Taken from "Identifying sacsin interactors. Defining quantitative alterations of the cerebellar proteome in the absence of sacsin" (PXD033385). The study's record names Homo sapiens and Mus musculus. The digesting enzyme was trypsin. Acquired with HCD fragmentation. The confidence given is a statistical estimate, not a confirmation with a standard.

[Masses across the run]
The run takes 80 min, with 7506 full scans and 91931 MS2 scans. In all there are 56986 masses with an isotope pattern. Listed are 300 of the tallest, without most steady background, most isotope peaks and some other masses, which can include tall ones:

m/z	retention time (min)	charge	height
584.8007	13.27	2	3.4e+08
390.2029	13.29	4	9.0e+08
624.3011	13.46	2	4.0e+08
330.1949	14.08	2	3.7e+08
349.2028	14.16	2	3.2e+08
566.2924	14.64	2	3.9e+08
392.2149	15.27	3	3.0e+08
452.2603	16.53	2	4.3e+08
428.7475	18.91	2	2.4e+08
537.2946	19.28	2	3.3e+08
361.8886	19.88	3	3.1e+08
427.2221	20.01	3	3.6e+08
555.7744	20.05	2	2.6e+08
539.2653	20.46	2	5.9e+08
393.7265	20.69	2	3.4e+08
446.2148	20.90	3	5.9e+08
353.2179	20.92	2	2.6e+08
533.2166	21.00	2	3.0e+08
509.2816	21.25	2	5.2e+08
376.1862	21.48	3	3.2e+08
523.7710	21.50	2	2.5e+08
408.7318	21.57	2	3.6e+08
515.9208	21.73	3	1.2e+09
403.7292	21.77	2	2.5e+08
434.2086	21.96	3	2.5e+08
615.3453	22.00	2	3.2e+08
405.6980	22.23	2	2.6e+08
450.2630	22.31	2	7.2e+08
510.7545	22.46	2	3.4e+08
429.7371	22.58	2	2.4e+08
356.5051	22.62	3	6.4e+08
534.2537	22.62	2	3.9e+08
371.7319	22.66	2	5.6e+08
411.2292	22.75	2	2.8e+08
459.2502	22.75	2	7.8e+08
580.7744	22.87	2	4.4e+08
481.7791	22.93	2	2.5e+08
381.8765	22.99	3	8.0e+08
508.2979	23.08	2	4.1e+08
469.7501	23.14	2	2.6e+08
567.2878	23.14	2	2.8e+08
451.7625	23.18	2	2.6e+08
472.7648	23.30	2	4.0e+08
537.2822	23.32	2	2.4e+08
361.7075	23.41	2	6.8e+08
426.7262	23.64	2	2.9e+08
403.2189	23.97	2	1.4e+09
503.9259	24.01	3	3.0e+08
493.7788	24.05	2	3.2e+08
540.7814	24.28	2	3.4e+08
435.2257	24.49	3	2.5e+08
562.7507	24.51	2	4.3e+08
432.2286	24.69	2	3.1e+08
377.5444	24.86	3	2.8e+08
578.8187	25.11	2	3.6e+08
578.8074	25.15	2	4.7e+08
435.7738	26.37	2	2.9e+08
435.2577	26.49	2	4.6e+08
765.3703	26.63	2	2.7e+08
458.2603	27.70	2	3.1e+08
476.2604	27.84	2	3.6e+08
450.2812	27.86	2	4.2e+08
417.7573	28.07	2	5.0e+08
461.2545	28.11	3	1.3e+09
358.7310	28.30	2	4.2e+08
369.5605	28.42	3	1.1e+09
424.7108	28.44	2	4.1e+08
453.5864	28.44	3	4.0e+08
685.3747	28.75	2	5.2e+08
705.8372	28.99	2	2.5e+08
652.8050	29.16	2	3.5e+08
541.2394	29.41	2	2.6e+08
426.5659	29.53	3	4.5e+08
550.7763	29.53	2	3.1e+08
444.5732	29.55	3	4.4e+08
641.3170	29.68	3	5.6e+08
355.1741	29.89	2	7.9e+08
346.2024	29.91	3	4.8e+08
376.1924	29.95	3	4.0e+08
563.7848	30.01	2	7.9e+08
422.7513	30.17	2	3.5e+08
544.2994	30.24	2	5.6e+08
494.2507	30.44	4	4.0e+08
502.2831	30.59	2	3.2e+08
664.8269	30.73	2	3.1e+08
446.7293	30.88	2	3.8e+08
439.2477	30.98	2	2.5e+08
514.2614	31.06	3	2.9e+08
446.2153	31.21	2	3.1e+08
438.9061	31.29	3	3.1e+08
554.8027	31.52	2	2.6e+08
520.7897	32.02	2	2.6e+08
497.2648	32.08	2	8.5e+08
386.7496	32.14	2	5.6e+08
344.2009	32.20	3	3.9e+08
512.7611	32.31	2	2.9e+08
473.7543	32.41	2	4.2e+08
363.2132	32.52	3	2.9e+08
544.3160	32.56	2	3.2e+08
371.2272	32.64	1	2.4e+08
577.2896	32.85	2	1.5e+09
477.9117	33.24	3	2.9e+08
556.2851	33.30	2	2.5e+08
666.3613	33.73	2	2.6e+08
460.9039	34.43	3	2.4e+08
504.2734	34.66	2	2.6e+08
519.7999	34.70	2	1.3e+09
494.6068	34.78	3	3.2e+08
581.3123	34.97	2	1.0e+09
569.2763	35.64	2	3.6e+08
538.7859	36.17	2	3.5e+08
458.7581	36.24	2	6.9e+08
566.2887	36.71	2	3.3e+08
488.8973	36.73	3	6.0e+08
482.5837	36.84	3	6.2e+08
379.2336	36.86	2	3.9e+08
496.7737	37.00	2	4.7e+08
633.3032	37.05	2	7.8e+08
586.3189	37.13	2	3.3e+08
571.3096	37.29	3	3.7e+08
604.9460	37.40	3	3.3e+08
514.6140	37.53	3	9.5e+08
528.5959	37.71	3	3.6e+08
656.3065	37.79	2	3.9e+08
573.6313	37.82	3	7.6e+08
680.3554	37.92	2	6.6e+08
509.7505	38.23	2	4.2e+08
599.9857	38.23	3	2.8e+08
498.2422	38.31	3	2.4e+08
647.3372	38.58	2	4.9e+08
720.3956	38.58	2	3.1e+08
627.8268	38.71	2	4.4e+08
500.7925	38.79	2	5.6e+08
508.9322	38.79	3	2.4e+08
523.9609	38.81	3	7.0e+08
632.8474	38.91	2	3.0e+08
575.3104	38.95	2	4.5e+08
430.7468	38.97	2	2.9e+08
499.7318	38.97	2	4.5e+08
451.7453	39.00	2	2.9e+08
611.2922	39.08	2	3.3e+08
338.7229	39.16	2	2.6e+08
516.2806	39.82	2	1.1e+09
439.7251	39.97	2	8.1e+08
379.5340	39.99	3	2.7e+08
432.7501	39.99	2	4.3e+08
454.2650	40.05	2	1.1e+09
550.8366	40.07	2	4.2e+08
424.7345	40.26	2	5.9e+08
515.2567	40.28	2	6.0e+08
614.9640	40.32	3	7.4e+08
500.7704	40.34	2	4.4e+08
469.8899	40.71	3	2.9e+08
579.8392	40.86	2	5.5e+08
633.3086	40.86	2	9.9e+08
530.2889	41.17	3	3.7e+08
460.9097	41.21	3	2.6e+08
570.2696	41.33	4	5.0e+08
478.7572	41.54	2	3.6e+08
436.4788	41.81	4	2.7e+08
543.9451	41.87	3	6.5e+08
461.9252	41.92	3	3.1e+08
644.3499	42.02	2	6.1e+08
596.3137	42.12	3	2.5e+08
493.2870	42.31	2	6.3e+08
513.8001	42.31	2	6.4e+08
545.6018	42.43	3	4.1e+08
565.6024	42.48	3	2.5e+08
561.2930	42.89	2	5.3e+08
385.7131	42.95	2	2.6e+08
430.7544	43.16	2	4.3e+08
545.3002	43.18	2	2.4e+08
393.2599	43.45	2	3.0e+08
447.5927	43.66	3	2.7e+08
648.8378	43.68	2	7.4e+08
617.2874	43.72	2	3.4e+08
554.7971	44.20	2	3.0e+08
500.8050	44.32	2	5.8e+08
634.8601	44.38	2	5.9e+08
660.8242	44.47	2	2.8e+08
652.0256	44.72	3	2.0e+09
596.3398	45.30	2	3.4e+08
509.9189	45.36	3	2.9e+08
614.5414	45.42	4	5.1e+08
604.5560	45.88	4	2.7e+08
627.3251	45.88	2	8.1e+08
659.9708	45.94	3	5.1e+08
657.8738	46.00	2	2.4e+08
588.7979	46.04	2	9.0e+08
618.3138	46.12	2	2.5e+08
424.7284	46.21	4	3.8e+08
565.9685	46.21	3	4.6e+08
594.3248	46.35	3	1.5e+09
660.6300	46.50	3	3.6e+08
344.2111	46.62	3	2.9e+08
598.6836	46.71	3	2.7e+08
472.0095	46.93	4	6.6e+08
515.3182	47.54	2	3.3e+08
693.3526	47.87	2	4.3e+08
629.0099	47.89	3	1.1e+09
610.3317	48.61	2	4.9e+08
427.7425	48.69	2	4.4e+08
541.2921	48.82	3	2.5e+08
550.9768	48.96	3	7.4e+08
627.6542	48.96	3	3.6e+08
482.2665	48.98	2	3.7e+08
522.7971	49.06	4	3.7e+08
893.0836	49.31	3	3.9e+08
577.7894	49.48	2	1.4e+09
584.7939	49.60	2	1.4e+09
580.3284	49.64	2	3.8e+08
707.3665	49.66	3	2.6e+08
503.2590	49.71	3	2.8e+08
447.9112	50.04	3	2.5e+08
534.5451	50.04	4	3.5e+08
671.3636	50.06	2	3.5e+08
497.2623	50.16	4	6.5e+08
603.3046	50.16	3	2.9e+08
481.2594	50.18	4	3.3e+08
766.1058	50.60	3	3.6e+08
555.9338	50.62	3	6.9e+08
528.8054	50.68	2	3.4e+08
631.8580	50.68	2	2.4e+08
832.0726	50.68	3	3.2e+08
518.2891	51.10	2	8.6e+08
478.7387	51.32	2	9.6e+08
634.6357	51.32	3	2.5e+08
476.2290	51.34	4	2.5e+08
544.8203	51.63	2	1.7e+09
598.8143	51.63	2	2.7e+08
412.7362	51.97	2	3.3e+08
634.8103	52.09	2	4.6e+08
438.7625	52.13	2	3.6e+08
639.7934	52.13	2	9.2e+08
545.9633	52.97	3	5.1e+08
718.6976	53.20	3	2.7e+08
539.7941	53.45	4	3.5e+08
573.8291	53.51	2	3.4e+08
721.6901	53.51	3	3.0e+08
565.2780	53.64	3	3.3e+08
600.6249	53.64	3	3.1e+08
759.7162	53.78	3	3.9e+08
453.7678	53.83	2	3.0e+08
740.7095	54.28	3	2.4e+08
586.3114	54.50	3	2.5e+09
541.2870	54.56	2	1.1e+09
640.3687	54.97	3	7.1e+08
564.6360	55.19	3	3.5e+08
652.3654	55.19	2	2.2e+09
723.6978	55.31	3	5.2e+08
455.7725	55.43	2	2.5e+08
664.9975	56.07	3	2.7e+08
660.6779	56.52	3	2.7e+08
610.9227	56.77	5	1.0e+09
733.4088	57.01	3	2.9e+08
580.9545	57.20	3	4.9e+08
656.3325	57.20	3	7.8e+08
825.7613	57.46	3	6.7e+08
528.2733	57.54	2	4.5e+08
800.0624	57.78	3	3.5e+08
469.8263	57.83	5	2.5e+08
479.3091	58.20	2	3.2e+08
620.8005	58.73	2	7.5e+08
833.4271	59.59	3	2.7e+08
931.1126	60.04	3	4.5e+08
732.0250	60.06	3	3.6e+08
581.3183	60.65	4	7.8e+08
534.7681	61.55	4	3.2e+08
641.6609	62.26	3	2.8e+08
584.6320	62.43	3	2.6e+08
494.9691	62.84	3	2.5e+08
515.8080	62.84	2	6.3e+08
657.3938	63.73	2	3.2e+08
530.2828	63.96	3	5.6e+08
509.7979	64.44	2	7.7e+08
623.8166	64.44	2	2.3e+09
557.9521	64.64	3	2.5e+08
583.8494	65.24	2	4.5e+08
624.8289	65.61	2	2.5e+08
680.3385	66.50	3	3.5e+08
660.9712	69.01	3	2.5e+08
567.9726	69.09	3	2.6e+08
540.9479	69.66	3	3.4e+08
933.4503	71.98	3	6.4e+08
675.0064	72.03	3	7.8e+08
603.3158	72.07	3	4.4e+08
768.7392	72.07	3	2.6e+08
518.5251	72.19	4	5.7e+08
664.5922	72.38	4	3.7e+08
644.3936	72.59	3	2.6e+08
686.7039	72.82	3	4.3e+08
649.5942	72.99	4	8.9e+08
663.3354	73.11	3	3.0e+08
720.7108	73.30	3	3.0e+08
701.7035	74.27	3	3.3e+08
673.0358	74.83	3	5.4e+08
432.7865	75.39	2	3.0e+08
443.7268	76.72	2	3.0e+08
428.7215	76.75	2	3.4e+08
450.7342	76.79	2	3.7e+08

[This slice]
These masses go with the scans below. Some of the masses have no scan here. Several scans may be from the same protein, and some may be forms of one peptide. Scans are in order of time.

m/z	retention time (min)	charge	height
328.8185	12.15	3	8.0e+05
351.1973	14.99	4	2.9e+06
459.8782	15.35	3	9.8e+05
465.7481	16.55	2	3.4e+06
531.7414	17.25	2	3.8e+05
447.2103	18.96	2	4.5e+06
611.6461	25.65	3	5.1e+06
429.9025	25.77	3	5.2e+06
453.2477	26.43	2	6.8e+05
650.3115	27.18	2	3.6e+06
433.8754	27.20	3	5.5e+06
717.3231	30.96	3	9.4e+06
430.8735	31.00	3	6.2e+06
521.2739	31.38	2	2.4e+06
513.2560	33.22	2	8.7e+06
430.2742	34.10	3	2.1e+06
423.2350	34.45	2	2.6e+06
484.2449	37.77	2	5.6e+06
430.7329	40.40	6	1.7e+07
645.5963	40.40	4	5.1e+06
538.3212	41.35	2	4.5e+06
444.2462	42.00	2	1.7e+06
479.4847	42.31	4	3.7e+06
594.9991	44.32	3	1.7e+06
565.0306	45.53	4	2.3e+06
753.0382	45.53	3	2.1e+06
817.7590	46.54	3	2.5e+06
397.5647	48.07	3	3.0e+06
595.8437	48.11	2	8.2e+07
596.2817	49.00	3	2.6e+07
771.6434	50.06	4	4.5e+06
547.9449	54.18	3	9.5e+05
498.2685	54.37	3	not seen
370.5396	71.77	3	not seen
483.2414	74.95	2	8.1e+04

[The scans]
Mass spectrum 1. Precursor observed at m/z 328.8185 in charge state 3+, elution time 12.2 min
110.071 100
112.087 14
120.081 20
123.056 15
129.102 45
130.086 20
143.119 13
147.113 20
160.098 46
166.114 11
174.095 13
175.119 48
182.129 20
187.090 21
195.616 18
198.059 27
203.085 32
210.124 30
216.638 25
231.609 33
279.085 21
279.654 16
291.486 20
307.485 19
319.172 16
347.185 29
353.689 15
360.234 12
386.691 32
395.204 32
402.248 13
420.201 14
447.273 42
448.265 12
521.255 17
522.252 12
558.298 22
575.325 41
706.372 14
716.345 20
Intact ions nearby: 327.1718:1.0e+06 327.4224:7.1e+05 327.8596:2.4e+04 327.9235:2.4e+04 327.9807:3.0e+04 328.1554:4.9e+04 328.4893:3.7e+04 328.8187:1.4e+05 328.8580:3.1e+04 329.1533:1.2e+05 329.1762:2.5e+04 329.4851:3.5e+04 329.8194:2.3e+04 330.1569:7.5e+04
Peptide call: M(ox)MMQSGRK (likely); MM(ox)MQSGRK (long shot)
Localization is not certain.
Protein: ADP/ATP translocase 1 (Slc25a4, P48962) (or a close relative)
Peak annotations, taking the likeliest candidate:
147.113: y1+
360.234: y3+
447.273: y4+
575.325: y5+
706.372: y6+
353.689: y6++
279.085: b2+
129.102: y1-H2O+
130.086: y1-NH3+
558.298: y5-NH3+
279.654: y5-NH3++
112.087: imm R-NH3

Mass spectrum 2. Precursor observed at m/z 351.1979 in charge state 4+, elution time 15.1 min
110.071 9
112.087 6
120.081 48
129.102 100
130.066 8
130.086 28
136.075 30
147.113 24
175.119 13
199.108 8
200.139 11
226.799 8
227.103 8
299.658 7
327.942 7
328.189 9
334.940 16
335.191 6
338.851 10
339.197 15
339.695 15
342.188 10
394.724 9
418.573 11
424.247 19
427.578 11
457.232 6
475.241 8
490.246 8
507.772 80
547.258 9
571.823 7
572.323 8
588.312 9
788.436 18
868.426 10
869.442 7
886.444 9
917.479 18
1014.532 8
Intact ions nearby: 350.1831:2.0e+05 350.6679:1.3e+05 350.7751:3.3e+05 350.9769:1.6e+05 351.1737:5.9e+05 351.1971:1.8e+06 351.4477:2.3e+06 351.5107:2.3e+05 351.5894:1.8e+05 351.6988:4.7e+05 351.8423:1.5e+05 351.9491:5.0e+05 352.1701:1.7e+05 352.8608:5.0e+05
Peptide call: MKKPEAVRWEK (near certain)
Protein: Protein SGT1 homolog (Sugt1, Q9CX34)
Peak annotations:
147.113: y1+
788.436: y6+
394.724: y6++
917.479: y7+
1014.532: y8+
507.772: y8++
338.851: y8+++
571.823: y9++
424.247: y10+++
130.086: b3+++
129.102: y1-H2O+
130.066: y2-NH3++
112.087: imm R-NH3
572.323: y9++ M+1

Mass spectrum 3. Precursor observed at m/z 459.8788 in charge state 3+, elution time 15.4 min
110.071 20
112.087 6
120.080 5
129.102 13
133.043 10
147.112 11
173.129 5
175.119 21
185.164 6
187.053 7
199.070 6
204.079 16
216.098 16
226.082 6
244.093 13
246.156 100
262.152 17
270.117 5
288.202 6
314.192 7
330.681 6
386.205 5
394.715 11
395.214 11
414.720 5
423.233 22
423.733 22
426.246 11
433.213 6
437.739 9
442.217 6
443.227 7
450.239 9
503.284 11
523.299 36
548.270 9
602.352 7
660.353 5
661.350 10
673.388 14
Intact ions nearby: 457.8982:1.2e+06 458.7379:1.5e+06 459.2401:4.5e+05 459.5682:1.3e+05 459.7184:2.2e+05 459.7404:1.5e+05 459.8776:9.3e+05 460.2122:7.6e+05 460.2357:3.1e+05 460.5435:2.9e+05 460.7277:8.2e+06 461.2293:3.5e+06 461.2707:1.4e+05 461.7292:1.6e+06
Peptide call: C(cam)AEDIEHPPPGR (likely)
Protein: Transgelin-3 (Tagln3, Q9R1Q8), if the peptide is right
Peak annotations:
175.119: y1+
426.246: y4+
523.299: y5+
262.152: y5++
660.353: y6+
330.681: y6++
443.227: y8-NH3++
133.043: a1+
204.079: a2+
110.071: imm H
112.087: imm R-NH3

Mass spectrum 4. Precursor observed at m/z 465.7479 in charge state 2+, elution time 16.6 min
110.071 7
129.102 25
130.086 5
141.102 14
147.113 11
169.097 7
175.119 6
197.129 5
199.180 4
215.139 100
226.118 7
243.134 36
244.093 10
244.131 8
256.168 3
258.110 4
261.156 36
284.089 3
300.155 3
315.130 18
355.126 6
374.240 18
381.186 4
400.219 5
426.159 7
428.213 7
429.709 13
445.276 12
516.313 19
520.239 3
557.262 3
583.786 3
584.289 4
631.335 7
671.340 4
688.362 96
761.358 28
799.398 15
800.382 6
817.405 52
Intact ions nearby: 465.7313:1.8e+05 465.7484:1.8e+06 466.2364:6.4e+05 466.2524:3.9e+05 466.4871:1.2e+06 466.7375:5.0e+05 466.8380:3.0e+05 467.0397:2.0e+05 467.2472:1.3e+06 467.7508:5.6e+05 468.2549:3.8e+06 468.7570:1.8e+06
Peptide call: LEGDAALNK (near certain)
Protein: Protein SGT1 homolog (Sugt1, Q9CX34)
Peak annotations:
147.113: y1+
261.156: y2+
374.240: y3+
445.276: y4+
516.313: y5+
631.335: y6+
688.362: y7+
817.405: y8+
243.134: b2+
300.155: b3+
129.102: y1-H2O+
130.086: y1-NH3+
244.131: y2-NH3+
671.340: y7-NH3+
799.398: y8-H2O+
800.382: y8-NH3+
215.139: a2+
244.093: int(GDA)
256.168: int(AAL)
258.110: int(DAA)
315.130: int(GDAA)

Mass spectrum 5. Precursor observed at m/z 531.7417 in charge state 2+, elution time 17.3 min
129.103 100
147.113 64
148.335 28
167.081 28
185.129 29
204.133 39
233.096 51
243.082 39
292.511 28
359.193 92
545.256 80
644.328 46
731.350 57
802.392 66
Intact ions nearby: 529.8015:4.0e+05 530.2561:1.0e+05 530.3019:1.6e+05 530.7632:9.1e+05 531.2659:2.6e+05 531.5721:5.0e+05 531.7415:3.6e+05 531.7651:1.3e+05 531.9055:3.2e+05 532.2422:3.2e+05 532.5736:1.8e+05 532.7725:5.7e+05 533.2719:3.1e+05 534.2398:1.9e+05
Peptide call: EMASVGEPDK (near certain)
Protein: [F-actin]-monooxygenase MICAL3 (Mical3, Q8CJ19)
Peak annotations:
147.113: y1+
359.193: y3+
545.256: y5+
644.328: y6+
731.350: y7+
802.392: y8+
129.103: y1-H2O+
243.082: b2-H2O+
233.096: a2+

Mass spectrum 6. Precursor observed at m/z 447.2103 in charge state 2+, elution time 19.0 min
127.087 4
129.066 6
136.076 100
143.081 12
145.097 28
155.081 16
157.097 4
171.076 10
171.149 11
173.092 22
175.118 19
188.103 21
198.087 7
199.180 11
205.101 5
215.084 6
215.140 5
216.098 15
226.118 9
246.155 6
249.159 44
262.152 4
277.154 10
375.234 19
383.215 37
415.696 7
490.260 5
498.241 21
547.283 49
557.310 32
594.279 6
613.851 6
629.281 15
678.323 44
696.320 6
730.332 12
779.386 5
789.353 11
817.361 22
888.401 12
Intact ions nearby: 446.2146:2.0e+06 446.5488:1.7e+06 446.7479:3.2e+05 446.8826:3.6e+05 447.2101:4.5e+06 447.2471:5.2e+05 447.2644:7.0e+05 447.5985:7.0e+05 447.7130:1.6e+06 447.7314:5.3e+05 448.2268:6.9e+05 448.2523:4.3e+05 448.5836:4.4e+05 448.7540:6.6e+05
Peptide call: NTMGDLSR (near certain)
Protein: Neuronal pentraxin-1 (Nptx1, Q62443)
Peak annotations:
175.118: y1+
262.152: y2+
375.234: y3+
490.260: y4+
547.283: y5+
678.323: y6+
216.098: b2+
198.087: b2-H2O+
188.103: a2+
Another precursor seems to contribute: YLATASTMDHAR (3+), giving y2+ 246.155, b2+ 277.154, y3+ 383.215, y4+ 498.241, y5+ 629.281, y6+ 730.332, y7+ 817.361, y8+ 888.401

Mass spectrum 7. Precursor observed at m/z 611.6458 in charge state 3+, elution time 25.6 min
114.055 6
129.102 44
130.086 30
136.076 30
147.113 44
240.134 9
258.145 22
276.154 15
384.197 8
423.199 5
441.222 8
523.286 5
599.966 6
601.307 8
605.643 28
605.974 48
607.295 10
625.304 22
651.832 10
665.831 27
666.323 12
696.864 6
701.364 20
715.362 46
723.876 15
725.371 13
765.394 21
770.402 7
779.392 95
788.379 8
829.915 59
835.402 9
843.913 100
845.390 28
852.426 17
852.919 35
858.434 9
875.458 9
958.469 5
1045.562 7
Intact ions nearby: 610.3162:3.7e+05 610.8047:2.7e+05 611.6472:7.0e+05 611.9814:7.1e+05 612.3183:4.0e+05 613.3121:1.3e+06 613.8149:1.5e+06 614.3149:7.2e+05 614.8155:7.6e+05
Peptide call: (ac)-ANRGPSYGLSREVQEK (near certain)
Protein: Transgelin-3 (Tagln3, Q9R1Q8)
Peak annotations:
147.113: y1+
276.154: y2+
875.458: y7+
1045.562: y9+
523.286: y9++
696.864: y12++
725.371: y13++
114.055: b1+
384.197: b3+
441.222: b4+
625.304: b6+
845.390: b8+
423.199: b8++
958.469: b9+
601.307: b11++
665.831: b12++
715.362: b13++
779.392: b14++
843.913: b15++
129.102: y1-H2O+
130.086: y1-NH3+
258.145: y2-H2O+
858.434: y7-NH3+
607.295: b6-H2O+
835.402: b15-NH3++
605.643: parent-H2O+++
605.974: parent-NH3+++
136.076: imm Y

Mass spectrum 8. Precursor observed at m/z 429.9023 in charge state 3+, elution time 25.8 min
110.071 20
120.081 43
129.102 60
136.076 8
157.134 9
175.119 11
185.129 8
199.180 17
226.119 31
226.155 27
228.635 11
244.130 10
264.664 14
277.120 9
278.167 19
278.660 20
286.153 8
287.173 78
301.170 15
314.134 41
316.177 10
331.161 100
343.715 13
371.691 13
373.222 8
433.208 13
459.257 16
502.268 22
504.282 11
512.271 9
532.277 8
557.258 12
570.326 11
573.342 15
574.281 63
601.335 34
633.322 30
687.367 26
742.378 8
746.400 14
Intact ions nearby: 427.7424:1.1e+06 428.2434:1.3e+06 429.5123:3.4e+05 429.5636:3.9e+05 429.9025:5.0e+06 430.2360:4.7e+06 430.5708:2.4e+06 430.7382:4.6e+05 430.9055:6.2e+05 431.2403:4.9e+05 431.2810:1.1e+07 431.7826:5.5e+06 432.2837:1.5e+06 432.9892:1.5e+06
Peptide call: PKFEVIDKPQS (near certain)
Protein: ATP synthase peripheral stalk subunit F6, mitochondrial (Atp5pf, P97450)
Peak annotations:
331.161: y3+
459.257: y4+
574.281: y5+
687.367: y6+
226.155: b2+
373.222: b3+
502.268: b4+
601.335: b5+
301.170: b5++
314.134: y3-NH3+
557.258: y5-NH3+
573.342: a5+
226.119: int(PQ)
244.130: int(DK)
277.120: int(FE)
504.282: int(KFEV)
120.081: imm F

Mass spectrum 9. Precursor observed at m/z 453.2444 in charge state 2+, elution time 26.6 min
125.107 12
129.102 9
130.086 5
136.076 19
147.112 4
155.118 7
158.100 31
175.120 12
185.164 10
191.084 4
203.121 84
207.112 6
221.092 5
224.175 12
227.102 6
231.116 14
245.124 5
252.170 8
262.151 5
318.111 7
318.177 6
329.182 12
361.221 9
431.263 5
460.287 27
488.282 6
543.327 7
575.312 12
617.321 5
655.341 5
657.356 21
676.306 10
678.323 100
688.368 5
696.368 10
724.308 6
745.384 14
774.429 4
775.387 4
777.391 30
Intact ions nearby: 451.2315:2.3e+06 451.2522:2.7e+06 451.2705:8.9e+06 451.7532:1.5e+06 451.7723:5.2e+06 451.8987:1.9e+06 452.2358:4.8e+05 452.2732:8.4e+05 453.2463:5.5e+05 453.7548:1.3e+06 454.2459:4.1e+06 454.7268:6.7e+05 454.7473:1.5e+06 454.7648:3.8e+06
Peptide call: KFEPWAK (long shot); KMELQEK (long shot)
More than one sequence is compatible with the scan.
Peak annotations, taking the likeliest candidate:
147.112: y1+
777.391: y6+
129.102: y1-H2O+
130.086: y1-NH3+

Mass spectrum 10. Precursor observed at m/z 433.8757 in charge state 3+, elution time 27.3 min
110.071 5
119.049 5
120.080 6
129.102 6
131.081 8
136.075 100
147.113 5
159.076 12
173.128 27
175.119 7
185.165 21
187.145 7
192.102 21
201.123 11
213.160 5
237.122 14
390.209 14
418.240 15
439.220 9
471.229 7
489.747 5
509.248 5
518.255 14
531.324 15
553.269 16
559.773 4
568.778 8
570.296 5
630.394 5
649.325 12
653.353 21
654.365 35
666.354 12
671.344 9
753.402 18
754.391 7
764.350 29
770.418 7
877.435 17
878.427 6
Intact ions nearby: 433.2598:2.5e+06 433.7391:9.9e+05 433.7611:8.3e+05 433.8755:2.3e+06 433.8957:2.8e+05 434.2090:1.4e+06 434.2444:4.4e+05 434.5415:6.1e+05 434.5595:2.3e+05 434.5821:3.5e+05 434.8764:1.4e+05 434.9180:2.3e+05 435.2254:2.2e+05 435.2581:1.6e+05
Peptide call: YTGTLDC(cam)WRK (near certain)
Protein: ADP/ATP translocase 1 (Slc25a4, P48962) (or a close relative)
Peak annotations:
147.113: y1+
649.325: y4+
764.350: y5+
877.435: y6+
439.220: y6++
489.747: y7++
518.255: y8++
568.778: y9++
129.102: y1-H2O+
509.248: y8-H2O++
559.773: y9-H2O++
237.122: a2+
131.081: int(TG-CO)
159.076: int(TG)
136.075: imm Y

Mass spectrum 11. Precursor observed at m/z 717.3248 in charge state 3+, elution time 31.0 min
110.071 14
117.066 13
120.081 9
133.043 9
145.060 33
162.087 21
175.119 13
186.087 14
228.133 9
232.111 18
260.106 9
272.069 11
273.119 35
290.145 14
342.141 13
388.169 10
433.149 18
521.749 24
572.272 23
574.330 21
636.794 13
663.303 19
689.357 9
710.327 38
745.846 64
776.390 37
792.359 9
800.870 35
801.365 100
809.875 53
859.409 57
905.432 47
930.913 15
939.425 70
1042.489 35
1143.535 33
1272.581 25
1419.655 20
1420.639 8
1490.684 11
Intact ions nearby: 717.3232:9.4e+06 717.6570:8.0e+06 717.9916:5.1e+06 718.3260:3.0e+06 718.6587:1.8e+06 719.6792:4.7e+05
Peptide call: SGQC(cam)VQAFETHESDVNSVR (near certain)
Protein: Guanine nucleotide-binding protein subunit beta-5 (Gnb5, P62881)
Peak annotations:
175.119: y1+
574.330: y5+
689.357: y6+
776.390: y7+
905.432: y8+
1042.489: y9+
521.749: y9++
1143.535: y10+
572.272: y10++
1272.581: y11+
636.794: y11++
1419.655: y12+
710.327: y12++
1490.684: y13+
745.846: y13++
809.875: y14++
859.409: y15++
939.425: y16++
145.060: b2+
273.119: b3+
433.149: b4+
800.870: y14-H2O++
801.365: y14-NH3++
930.913: y16-NH3++
117.066: a2+
186.087: int(GQ)
228.133: int(VQ)
232.111: int(C(cam)V-CO)
260.106: int(C(cam)V)
110.071: imm H
120.081: imm F
133.043: imm C(cam)

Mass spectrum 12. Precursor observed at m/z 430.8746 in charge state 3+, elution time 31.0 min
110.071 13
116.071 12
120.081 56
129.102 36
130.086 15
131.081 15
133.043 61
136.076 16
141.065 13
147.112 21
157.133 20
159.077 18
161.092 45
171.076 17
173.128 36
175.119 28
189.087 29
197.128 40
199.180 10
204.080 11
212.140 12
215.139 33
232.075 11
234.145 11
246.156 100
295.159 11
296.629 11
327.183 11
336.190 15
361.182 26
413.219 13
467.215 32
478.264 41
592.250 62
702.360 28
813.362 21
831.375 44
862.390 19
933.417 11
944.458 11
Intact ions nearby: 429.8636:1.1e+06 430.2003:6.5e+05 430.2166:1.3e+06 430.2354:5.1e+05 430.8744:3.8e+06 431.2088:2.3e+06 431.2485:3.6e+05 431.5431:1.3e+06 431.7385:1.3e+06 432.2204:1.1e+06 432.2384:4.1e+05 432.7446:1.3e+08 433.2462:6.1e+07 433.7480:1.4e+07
Peptide call: TSASIGS(-h2o)LC(cam)ADAR (very likely)
Protein: Myelin proteolipid protein (Plp1, P60202)
Peak annotations:
175.119: y1+
246.156: y2+
361.182: y3+
592.250: y5+
296.629: y5++
831.375: y8+
944.458: y9+
189.087: b2+
813.362: y8-H2O+
171.076: b2-H2O+
161.092: a2+
133.043: imm C(cam)

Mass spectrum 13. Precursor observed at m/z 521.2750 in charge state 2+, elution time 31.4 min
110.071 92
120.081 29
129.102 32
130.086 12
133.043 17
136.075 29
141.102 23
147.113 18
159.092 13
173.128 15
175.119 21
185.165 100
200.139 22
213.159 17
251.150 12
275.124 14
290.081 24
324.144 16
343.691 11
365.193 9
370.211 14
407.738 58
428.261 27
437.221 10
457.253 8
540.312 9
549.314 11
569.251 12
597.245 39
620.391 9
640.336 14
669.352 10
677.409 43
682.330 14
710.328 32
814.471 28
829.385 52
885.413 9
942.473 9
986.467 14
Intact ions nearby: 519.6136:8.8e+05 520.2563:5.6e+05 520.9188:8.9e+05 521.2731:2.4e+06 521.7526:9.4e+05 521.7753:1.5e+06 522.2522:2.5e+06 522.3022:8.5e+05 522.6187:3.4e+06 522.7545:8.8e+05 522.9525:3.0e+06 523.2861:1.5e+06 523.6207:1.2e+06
Peptide call: VIC(cam)EVAHIT (very likely)
Protein: Tyrosine-protein phosphatase non-receptor type substrate 1 (Sirpa, P97797)
Peak annotations:
370.211: y3+
540.312: y5+
669.352: y6+
829.385: y7+
942.473: y8+
213.159: b2+
185.165: a2+
110.071: imm H
133.043: imm C(cam)

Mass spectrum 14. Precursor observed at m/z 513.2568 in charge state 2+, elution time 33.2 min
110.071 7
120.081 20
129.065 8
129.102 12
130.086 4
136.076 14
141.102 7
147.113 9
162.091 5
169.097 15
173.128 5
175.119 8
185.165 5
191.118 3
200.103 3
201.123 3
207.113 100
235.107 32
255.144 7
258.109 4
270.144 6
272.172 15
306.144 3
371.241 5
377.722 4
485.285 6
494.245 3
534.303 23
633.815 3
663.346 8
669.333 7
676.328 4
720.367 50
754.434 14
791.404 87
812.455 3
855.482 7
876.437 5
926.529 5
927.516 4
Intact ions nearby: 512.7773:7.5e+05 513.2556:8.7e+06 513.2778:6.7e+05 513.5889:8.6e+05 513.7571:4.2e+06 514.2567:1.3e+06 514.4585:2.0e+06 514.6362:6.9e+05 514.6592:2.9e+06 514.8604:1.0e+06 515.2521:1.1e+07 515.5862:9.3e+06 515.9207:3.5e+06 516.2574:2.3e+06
Peptide call: SFAGEYVPR (near certain)
Protein: Tyrosine-protein phosphatase non-receptor type substrate 1 (Sirpa, P97797)
Peak annotations:
175.119: y1+
272.172: y2+
371.241: y3+
534.303: y4+
663.346: y5+
720.367: y6+
791.404: y7+
235.107: b2+
306.144: b3+
255.144: y2-NH3+
207.113: a2+
129.065: int(AG)
258.109: int(AGE)
120.081: imm F
136.076: imm Y

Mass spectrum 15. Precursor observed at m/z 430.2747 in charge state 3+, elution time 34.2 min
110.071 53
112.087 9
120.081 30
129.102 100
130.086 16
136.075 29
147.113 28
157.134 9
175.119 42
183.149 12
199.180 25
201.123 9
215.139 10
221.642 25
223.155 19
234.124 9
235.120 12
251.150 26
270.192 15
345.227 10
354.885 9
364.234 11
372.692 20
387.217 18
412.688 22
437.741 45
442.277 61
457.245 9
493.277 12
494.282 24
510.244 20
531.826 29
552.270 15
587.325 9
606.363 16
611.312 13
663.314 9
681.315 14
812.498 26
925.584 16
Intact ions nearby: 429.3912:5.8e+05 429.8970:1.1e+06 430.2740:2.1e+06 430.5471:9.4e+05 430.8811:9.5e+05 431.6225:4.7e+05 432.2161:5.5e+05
Peptide call: LIHLEIKPAVR (near certain)
Protein: Dual specificity mitogen-activated protein kinase kinase 2 (Map2k2, Q63932)
Peak annotations:
175.119: y1+
345.227: y3+
442.277: y4+
221.642: y4++
812.498: y7+
925.584: y8+
531.826: y9++
354.885: y9+++
364.234: b3+
606.363: b5+
199.180: a2+
493.277: int(IHLE)
110.071: imm H
112.087: imm R-NH3

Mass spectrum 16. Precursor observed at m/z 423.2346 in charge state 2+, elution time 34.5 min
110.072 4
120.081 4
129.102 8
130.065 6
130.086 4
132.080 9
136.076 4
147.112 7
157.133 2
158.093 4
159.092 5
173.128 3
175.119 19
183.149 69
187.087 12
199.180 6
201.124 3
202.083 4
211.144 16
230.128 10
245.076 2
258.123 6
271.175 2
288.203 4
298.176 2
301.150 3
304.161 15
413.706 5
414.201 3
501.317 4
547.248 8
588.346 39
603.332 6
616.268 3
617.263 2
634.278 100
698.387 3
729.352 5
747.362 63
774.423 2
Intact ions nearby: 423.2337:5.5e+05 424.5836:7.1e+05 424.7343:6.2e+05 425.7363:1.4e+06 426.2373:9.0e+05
Peptide call: AWSNVLR (near certain)
Protein: ADP/ATP translocase 1 (Slc25a4, P48962) (or a close relative)
Peak annotations:
175.119: y1+
288.203: y2+
501.317: y4+
588.346: y5+
774.423: y6+
258.123: b2+
158.093: y1-NH3+
271.175: y2-NH3+
230.128: a2+
159.092: imm W

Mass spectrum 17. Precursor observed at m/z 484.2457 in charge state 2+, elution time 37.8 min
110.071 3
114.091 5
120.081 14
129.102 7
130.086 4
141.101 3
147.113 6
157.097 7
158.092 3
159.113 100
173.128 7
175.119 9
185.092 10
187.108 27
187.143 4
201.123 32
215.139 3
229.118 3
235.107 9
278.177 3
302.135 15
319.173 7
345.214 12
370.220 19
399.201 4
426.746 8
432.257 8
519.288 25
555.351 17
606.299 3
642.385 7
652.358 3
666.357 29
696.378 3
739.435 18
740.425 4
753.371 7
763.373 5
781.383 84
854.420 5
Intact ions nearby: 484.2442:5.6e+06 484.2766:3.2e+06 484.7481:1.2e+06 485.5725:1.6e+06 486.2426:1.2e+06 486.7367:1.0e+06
Peptide call: SVDFSLSGR (near certain)
Protein: Guanine nucleotide-binding protein subunit beta-5 (Gnb5, P62881)
Peak annotations:
175.119: y1+
319.173: y3+
432.257: y4+
519.288: y5+
666.357: y6+
781.383: y7+
187.108: b2+
302.135: b3+
158.092: y1-NH3+
763.373: y7-H2O+
159.113: a2+
173.128: int(SL-CO)
201.123: int(SL)
235.107: int(FS)
120.081: imm F

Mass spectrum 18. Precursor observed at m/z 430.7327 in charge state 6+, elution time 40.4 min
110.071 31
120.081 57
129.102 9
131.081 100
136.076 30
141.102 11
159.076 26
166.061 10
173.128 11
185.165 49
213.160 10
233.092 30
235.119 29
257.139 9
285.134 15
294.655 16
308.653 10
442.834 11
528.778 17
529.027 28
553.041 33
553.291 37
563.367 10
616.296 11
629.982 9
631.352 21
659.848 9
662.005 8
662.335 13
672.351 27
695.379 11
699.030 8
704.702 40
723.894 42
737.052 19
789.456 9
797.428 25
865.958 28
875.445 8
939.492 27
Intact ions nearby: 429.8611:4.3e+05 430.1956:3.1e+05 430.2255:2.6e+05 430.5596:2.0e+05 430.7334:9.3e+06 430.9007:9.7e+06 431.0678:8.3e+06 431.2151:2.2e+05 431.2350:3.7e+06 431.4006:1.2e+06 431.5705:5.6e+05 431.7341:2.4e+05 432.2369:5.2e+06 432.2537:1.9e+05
Peptide call: VLSAPPHFHFGQTNRTPEFLRK (near certain)
Protein: Elongation factor 1-gamma (Eef1g, Q9D8N0)
Peak annotations:
563.367: y4+
789.456: y6+
631.352: y10++
695.379: y11++
723.894: y12++
797.428: y13++
865.958: y14++
939.492: y15++
672.351: y16+++
704.702: y17+++
737.052: y18+++
213.160: b2+
129.102: y1-H2O+
185.165: a2+
131.081: int(SA-CO)
159.076: int(SA)
235.119: int(PH)
257.139: int(HF-CO)
285.134: int(HF)
616.296: int(PPHFH)
110.071: imm H
120.081: imm F

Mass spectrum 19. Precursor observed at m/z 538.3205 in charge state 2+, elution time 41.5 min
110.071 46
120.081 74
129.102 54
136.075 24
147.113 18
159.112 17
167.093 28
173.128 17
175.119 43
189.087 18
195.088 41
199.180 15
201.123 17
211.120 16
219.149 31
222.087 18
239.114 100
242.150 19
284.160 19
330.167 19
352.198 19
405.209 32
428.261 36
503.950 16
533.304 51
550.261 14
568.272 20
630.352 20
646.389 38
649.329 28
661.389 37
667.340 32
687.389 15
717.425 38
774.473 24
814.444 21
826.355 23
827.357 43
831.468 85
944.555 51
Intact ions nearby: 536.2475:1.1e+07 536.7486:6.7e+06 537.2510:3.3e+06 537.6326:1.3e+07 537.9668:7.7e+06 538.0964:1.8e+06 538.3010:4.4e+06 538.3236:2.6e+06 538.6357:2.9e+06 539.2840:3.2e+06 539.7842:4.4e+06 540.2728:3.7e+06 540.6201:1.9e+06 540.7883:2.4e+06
Peptide call: TSLITTLAQK (very likely)
Protein: AP-2 complex subunit alpha-2 (Ap2a2, P17427)
Peak annotations:
147.113: y1+
661.389: y6+
774.473: y7+
189.087: b2+
129.102: y1-H2O+
284.160: b3-H2O+

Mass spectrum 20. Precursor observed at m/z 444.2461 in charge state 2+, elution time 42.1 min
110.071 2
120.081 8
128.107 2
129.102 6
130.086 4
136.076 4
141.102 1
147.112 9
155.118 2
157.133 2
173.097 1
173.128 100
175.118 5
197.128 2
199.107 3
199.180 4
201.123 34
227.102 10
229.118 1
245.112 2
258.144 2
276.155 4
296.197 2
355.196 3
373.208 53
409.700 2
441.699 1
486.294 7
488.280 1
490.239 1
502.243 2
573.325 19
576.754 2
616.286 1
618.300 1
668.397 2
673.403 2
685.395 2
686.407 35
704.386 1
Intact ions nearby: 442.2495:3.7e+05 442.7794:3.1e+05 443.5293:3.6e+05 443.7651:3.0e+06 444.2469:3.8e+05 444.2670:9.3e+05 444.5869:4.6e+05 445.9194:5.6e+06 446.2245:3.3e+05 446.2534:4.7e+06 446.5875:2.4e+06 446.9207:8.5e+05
Peptide call: GVTGSLPEK (very likely)
Protein: 1-phosphatidylinositol 4,5-bisphosphate phosphodiesterase beta-2 (Plcb2, A3KGF7)
Peak annotations:
147.112: y1+
276.155: y2+
373.208: y3+
486.294: y4+
573.325: y5+
258.144: b3+
130.086: y1-NH3+
355.196: y3-H2O+
129.102: a2+

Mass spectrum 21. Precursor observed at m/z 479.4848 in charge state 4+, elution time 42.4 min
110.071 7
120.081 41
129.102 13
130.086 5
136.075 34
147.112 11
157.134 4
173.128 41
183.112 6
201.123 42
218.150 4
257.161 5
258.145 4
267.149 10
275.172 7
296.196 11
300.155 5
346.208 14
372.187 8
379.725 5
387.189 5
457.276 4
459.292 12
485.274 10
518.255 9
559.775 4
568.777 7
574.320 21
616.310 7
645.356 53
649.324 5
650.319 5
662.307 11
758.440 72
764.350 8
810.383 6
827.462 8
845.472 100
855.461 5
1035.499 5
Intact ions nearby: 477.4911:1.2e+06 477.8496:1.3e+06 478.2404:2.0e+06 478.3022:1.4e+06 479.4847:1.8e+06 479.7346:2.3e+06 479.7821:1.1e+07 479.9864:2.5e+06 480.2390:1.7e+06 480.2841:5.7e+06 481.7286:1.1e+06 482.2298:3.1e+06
Relative to scan 10, this peptide measures about 615.30 Da heavier. Shared peaks include that scan's y1+, y4+, y5+, y8++ and y9++.
Peptide call: KGADIMYTGTLDC(cam)WRK (near certain)
Protein: ADP/ATP translocase 1 (Slc25a4, P48962)
Peak annotations:
147.112: y1+
649.324: y4+
764.350: y5+
1035.499: y8+
518.255: y8++
568.777: y9++
650.319: y10++
257.161: b3+
372.187: b4+
485.274: b5+
616.310: b6+
129.102: y1-H2O+
130.086: y1-NH3+
559.775: y9-H2O++
120.081: b3-H2O++
457.276: a5+
300.155: int(ADI)
387.189: int(GTLD)
136.075: imm Y

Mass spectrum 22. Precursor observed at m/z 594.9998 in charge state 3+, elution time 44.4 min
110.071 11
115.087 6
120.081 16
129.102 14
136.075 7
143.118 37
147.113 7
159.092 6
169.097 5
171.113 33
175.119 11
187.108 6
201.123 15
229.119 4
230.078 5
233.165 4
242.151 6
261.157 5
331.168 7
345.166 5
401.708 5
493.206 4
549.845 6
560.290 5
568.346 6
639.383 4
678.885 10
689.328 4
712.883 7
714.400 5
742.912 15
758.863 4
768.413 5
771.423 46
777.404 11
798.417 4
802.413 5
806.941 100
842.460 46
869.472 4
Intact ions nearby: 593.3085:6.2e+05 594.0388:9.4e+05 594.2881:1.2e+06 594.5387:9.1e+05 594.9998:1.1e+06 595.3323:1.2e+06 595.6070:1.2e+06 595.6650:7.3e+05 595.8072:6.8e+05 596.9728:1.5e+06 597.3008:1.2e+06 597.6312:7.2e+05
Peptide call: VAAGGAEELRSNVLQLR (near certain)
Protein: Neuronal pentraxin-1 (Nptx1, Q62443)
Peak annotations:
175.119: y1+
549.845: y9++
678.885: y11++
714.400: y12++
742.912: y13++
771.423: y14++
806.941: y15++
842.460: y16++
171.113: b2+
242.151: b3+
143.118: a2+

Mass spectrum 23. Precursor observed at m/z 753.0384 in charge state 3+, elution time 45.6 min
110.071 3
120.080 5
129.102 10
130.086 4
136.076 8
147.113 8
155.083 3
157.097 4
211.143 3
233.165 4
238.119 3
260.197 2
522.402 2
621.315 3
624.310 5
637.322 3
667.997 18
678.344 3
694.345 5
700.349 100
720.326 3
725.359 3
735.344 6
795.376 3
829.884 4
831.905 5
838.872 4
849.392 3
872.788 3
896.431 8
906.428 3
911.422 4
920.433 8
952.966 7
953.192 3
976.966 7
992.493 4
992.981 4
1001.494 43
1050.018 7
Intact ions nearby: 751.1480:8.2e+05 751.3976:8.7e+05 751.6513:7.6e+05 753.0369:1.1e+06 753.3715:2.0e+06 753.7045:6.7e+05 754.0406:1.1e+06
Peptide call: ASPPLEGSRFHYGFNSSYLK (very likely)
Protein: Epoxide hydrolase 1 (Ephx1, Q9D379)
Peak annotations:
147.113: y1+
260.197: y2+
831.905: y14++
896.431: y15++
952.966: y16++
1001.494: y17++
667.997: y17+++
1050.018: y18++
700.349: b13++
129.102: y1-H2O+
130.086: y1-NH3+
694.345: y6-NH3+
992.493: y17-H2O++
992.981: y17-NH3++
238.119: b3-H2O+
211.143: int(PL)
110.071: imm H
120.080: imm F
136.076: imm Y

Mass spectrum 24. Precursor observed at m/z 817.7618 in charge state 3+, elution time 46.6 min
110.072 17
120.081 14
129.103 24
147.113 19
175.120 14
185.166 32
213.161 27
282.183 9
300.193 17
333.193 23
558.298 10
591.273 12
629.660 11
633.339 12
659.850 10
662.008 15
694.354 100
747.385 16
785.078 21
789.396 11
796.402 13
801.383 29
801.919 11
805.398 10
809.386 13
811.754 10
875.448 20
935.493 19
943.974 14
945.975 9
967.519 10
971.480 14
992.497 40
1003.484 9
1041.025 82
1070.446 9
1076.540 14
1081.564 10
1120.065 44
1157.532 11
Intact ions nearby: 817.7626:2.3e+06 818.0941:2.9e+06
Against scan 18, this peptide measures about 128.09 Da lighter. Shared peaks include scan 18's b2+. Shifted by that mass, divided by the ion's charge: that scan's y14++ to 801.919 (y13++ here), y15++ to 875.448 (y14++ here).
Peptide call: VLSAPPHFHFGQTNRTPEFLR (very likely)
Protein: Elongation factor 1-gamma (Eef1g, Q9D8N0)
Peak annotations:
175.120: y1+
801.919: y13++
875.448: y14++
943.974: y15++
992.497: y16++
1041.025: y17++
1076.540: y18++
1120.065: y19++
213.161: b2+
300.193: b3+
659.850: b12++
282.183: b3-H2O+
558.298: b10-H2O++
935.493: b17-H2O++
185.166: a2+
811.754: parent-H2O+++
110.072: imm H
120.081: imm F

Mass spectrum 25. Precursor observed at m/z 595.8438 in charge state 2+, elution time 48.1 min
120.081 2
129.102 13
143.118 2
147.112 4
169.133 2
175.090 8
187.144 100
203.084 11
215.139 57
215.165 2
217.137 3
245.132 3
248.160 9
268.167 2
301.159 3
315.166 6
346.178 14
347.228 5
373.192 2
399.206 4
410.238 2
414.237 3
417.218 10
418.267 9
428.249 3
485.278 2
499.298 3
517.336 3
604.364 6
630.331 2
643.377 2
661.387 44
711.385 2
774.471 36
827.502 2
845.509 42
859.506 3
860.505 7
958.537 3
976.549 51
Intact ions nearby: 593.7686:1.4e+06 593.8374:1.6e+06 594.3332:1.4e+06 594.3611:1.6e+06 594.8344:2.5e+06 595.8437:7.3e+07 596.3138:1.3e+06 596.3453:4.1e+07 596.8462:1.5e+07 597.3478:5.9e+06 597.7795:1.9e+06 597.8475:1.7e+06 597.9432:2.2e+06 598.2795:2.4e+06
Peptide call: TLMALGSVAVTK (near certain)
Protein: Transgelin-3 (Tagln3, Q9R1Q8)
Peak annotations:
147.112: y1+
248.160: y2+
347.228: y3+
418.267: y4+
517.336: y5+
604.364: y6+
661.387: y7+
774.471: y8+
845.509: y9+
976.549: y10+
215.139: b2+
346.178: b3+
417.218: b4+
129.102: y1-H2O+
643.377: y7-H2O+
827.502: y9-H2O+
958.537: y10-H2O+
399.206: b4-H2O+
187.144: a2+
175.090: int(MA-CO)
203.084: int(MA)
217.137: int(LM-CO)
245.132: int(LM)
315.166: int(GSVA)
373.192: int(MALG)

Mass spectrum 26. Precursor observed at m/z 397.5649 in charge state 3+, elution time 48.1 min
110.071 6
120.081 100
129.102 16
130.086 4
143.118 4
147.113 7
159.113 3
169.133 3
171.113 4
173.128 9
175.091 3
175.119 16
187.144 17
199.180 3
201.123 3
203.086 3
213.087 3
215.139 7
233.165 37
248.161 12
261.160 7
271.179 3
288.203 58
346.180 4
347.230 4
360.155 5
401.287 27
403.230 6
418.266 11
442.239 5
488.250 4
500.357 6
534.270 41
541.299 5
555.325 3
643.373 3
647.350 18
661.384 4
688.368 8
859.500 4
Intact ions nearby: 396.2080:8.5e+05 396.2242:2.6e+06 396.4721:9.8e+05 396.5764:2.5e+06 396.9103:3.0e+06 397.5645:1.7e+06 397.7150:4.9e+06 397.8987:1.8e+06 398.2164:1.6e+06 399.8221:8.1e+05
Same neutral mass as scan 25, in a different charge state and at about the same time. Shared peaks include that scan's b2+, b3+, y1+, y2+, y3+, y4+ and y7+.
Peptide call: TLMALGSVAVTK (near certain)
Protein: Transgelin-3 (Tagln3, Q9R1Q8)
Peak annotations:
147.113: y1+
248.161: y2+
347.230: y3+
418.266: y4+
661.384: y7+
215.139: b2+
346.180: b3+
129.102: y1-H2O+
130.086: y1-NH3+
201.123: y4-NH3++
643.373: y7-H2O+
187.144: a2+

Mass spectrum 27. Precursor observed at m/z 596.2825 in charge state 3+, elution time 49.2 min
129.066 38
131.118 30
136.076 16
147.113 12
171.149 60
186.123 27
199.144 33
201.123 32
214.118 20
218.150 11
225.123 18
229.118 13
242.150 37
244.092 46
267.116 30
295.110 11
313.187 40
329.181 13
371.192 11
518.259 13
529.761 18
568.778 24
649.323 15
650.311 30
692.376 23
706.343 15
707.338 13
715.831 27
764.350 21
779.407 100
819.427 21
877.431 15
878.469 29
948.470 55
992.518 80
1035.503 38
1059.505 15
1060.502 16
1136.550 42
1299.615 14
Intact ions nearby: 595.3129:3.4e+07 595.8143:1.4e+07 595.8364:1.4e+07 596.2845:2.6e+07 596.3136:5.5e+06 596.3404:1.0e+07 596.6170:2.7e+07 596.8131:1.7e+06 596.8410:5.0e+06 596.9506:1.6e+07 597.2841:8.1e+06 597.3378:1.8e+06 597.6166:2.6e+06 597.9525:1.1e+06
Relative to scan 21, this peptide measures about 128.08 Da lighter. The peaks in common include scan 21's y1+, y4+, y5+, y8+, y8++, y9++ and y10++.
Peptide call: GADIMYTGTLDC(cam)WRK (very likely)
Protein: ADP/ATP translocase 1 (Slc25a4, P48962)
Peak annotations:
147.113: y1+
649.323: y4+
764.350: y5+
877.431: y6+
1035.503: y8+
518.259: y8++
1136.550: y9+
568.778: y9++
1299.615: y10+
650.311: y10++
715.831: y11++
129.066: b2+
244.092: b3+
136.076: imm Y
Another precursor seems to contribute: IQELEDMLAK (2+), giving y2+ 218.150, b2+ 242.150, b3+ 371.192, y6+ 706.343, y7+ 819.427, y8+ 948.470

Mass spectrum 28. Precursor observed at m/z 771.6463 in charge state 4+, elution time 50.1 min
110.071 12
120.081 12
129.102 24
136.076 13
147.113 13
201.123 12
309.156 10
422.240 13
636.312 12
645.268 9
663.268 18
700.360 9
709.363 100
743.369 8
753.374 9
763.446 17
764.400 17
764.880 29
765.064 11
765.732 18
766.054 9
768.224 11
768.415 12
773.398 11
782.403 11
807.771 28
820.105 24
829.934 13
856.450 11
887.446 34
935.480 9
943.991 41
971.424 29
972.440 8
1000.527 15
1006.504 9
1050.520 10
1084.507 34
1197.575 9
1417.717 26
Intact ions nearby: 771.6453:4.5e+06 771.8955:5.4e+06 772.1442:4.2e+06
Peptide call: GAGEGYQPPNIILDIQPGGNHVIEDSHKK (very likely)
Protein: Prolyl endopeptidase-like (Prepl, Q8C167)
Peak annotations:
147.113: y1+
743.369: y6+
856.450: y7+
1417.717: y13+
709.363: y13++
773.398: y14++
829.934: y15++
887.446: y16++
943.991: y17++
1000.527: y18++
807.771: y22+++
663.268: b7+
971.424: b10+
1084.507: b11+
129.102: y1-H2O+
700.360: y13-H2O++
764.880: y14-NH3++
935.480: y17-NH3++
645.268: b7-H2O+
309.156: int(PPN)
422.240: int(PPNI)
110.071: imm H
136.076: imm Y

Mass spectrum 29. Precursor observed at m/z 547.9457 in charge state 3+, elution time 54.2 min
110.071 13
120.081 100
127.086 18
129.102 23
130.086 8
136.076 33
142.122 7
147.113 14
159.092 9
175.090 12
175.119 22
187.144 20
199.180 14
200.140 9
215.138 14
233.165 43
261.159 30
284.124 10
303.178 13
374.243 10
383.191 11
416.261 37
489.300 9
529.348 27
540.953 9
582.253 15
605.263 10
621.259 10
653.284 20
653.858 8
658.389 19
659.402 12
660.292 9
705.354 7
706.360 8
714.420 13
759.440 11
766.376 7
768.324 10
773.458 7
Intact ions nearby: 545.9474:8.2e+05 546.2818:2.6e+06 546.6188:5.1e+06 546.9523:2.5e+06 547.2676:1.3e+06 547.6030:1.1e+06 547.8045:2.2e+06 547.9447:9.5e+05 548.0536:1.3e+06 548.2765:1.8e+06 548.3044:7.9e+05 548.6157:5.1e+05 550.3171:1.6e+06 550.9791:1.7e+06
Peptide call: LTPGEVYNLATC(cam)SSK with an M+2 precursor (very likely)
Protein: Neuronal pentraxin-1 (Nptx1, Q62443)
Peak annotations:
147.113: y1+
582.253: y5+
653.284: y6+
766.376: y7+
215.138: b2+
129.102: y1-H2O+
130.086: y1-NH3+
187.144: a2+
136.076: imm Y

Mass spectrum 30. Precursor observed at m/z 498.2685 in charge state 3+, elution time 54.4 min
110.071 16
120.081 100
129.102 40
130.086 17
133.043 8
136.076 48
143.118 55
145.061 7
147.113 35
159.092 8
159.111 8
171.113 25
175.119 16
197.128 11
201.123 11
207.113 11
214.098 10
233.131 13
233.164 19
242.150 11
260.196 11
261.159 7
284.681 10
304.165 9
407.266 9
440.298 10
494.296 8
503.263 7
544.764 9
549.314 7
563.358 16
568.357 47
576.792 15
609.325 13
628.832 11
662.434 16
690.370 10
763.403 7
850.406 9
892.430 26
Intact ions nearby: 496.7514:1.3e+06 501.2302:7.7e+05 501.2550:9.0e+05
Peptide call: GLAVFISDIRNC(cam)K (near certain)
Protein: AP-2 complex subunit alpha-2 (Ap2a2, P17427) (or a close relative)
Peak annotations:
147.113: y1+
690.370: y5+
892.430: y7+
503.263: y8++
576.792: y9++
171.113: b2+
242.150: b3+
129.102: y1-H2O+
130.086: y1-NH3+
143.118: a2+
201.123: int(IS)
233.164: int(FI-CO)
261.159: int(FI)
120.081: imm F
133.043: imm C(cam)
Another precursor seems to contribute: VRLAQPYVGVFLK (3+), giving y2+ 260.196, y3+ 407.266, b4+ 440.298, y5+ 563.358, b5+ 568.357

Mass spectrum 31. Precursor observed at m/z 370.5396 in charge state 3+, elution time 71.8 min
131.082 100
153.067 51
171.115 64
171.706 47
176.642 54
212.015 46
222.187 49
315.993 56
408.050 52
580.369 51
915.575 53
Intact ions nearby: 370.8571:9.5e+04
Peptide call: FLTLNIM(ox)NK (toss-up); FLTINIM(ox)NK (long shot)
The sequence fits with Ile and with Leu.
Protein: Prolyl endopeptidase-like (Prepl, Q8C167), if the peptide is right
Peak annotations, taking the likeliest candidate:
131.082: y2++

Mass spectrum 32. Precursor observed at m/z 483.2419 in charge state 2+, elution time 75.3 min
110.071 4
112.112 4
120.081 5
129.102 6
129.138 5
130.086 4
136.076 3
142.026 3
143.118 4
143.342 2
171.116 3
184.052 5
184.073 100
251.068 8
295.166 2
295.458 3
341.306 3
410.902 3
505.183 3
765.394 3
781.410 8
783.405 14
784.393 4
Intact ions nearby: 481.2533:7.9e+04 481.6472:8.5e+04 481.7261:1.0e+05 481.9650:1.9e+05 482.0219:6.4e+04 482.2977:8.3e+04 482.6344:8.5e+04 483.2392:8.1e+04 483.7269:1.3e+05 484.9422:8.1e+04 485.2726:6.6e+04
Peptide call: no confident match

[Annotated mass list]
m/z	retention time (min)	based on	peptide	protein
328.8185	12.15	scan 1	M(ox)MMQSGRK (site uncertain)	Slc25a4 (or a close relative)
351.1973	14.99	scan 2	MKKPEAVRWEK	Sugt1
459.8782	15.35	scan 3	C(cam)AEDIEHPPPGR (uncertain)	Tagln3, if the peptide is right
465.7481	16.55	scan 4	LEGDAALNK	Sugt1
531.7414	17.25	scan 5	EMASVGEPDK	Mical3
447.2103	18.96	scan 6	NTMGDLSR	Nptx1
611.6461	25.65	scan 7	(ac)-ANRGPSYGLSREVQEK	Tagln3
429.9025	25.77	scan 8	PKFEVIDKPQS	Atp5pf
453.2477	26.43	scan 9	KFEPWAK (only a guess)	-
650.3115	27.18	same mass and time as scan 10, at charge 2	YTGTLDC(cam)WRK	Slc25a4 (or a close relative)
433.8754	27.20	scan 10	YTGTLDC(cam)WRK	Slc25a4 (or a close relative)
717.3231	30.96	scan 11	SGQC(cam)VQAFETHESDVNSVR	Gnb5
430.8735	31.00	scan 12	TSASIGS(-h2o)LC(cam)ADAR	Plp1
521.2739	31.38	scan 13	VIC(cam)EVAHIT	Sirpa
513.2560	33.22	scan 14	SFAGEYVPR	Sirpa
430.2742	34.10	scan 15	LIHLEIKPAVR	Map2k2
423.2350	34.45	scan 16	AWSNVLR	Slc25a4 (or a close relative)
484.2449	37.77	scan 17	SVDFSLSGR	Gnb5
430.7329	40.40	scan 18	VLSAPPHFHFGQTNRTPEFLRK	Eef1g
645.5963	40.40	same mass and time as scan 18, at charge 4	VLSAPPHFHFGQTNRTPEFLRK	Eef1g
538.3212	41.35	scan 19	TSLITTLAQK	Ap2a2
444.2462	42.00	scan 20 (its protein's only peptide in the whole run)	GVTGSLPEK	Plcb2 (rests on one peptide)
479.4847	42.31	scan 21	KGADIMYTGTLDC(cam)WRK	Slc25a4
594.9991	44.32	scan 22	VAAGGAEELRSNVLQLR	Nptx1
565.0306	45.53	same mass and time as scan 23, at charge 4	ASPPLEGSRFHYGFNSSYLK	Ephx1
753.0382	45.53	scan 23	ASPPLEGSRFHYGFNSSYLK	Ephx1
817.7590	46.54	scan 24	VLSAPPHFHFGQTNRTPEFLR	Eef1g
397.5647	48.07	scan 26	TLMALGSVAVTK	Tagln3
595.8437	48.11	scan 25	TLMALGSVAVTK	Tagln3
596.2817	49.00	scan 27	GADIMYTGTLDC(cam)WRK	Slc25a4
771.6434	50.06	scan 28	GAGEGYQPPNIILDIQPGGNHVIEDSHKK	Prepl
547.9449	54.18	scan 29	LTPGEVYNLATC(cam)SSK with an M+2 precursor	Nptx1
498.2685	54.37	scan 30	GLAVFISDIRNC(cam)K	Ap2a2 (or a close relative)
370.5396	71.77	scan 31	FLTLNIM(ox)NK (only a guess)	Prepl, if the peptide is right
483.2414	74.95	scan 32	unknown	-

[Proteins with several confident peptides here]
- Scans 1, 10, 16, 21 and 27: 5 peptides of ADP/ATP translocase 1 (Slc25a4, P48962). These scans cover residues 238-260 and 274-280 of its 298 residues. 3 of the peptides could also come from a close relative.
- Scans 2 and 4: 2 peptides of Protein SGT1 homolog (Sugt1, Q9CX34). These scans cover residues 217-227 and 274-282 of its 336 residues.
- Scans 6, 22 and 29: 3 peptides of Neuronal pentraxin-1 (Nptx1, Q62443). These scans cover residues 46-62, 116-123 and 386-400 of its 432 residues.
- Scans 7, 25 and 26: 2 peptides of Transgelin-3 (Tagln3, Q9R1Q8). These scans cover residues 2-17 and 128-139 of its 199 residues. Scan 3 may belong here too.
- Scans 11 and 17: 2 peptides of Guanine nucleotide-binding protein subunit beta-5 (Gnb5, P62881). These scans cover residues 270-288 and 330-338 of its 395 residues.
- Scans 13 and 14: 2 peptides of Tyrosine-protein phosphatase non-receptor type substrate 1 (Sirpa, P97797). These scans cover residues 81-89 and 227-235 of its 513 residues.
- Scans 18 and 24: 2 peptides of Elongation factor 1-gamma (Eef1g, Q9D8N0). These scans cover residues 31-52 of its 437 residues.
- Scans 19 and 30: 2 peptides of AP-2 complex subunit alpha-2 (Ap2a2, P17427). These scans cover residues 12-24 and 208-217 of its 938 residues. 1 of the peptides could also come from a close relative.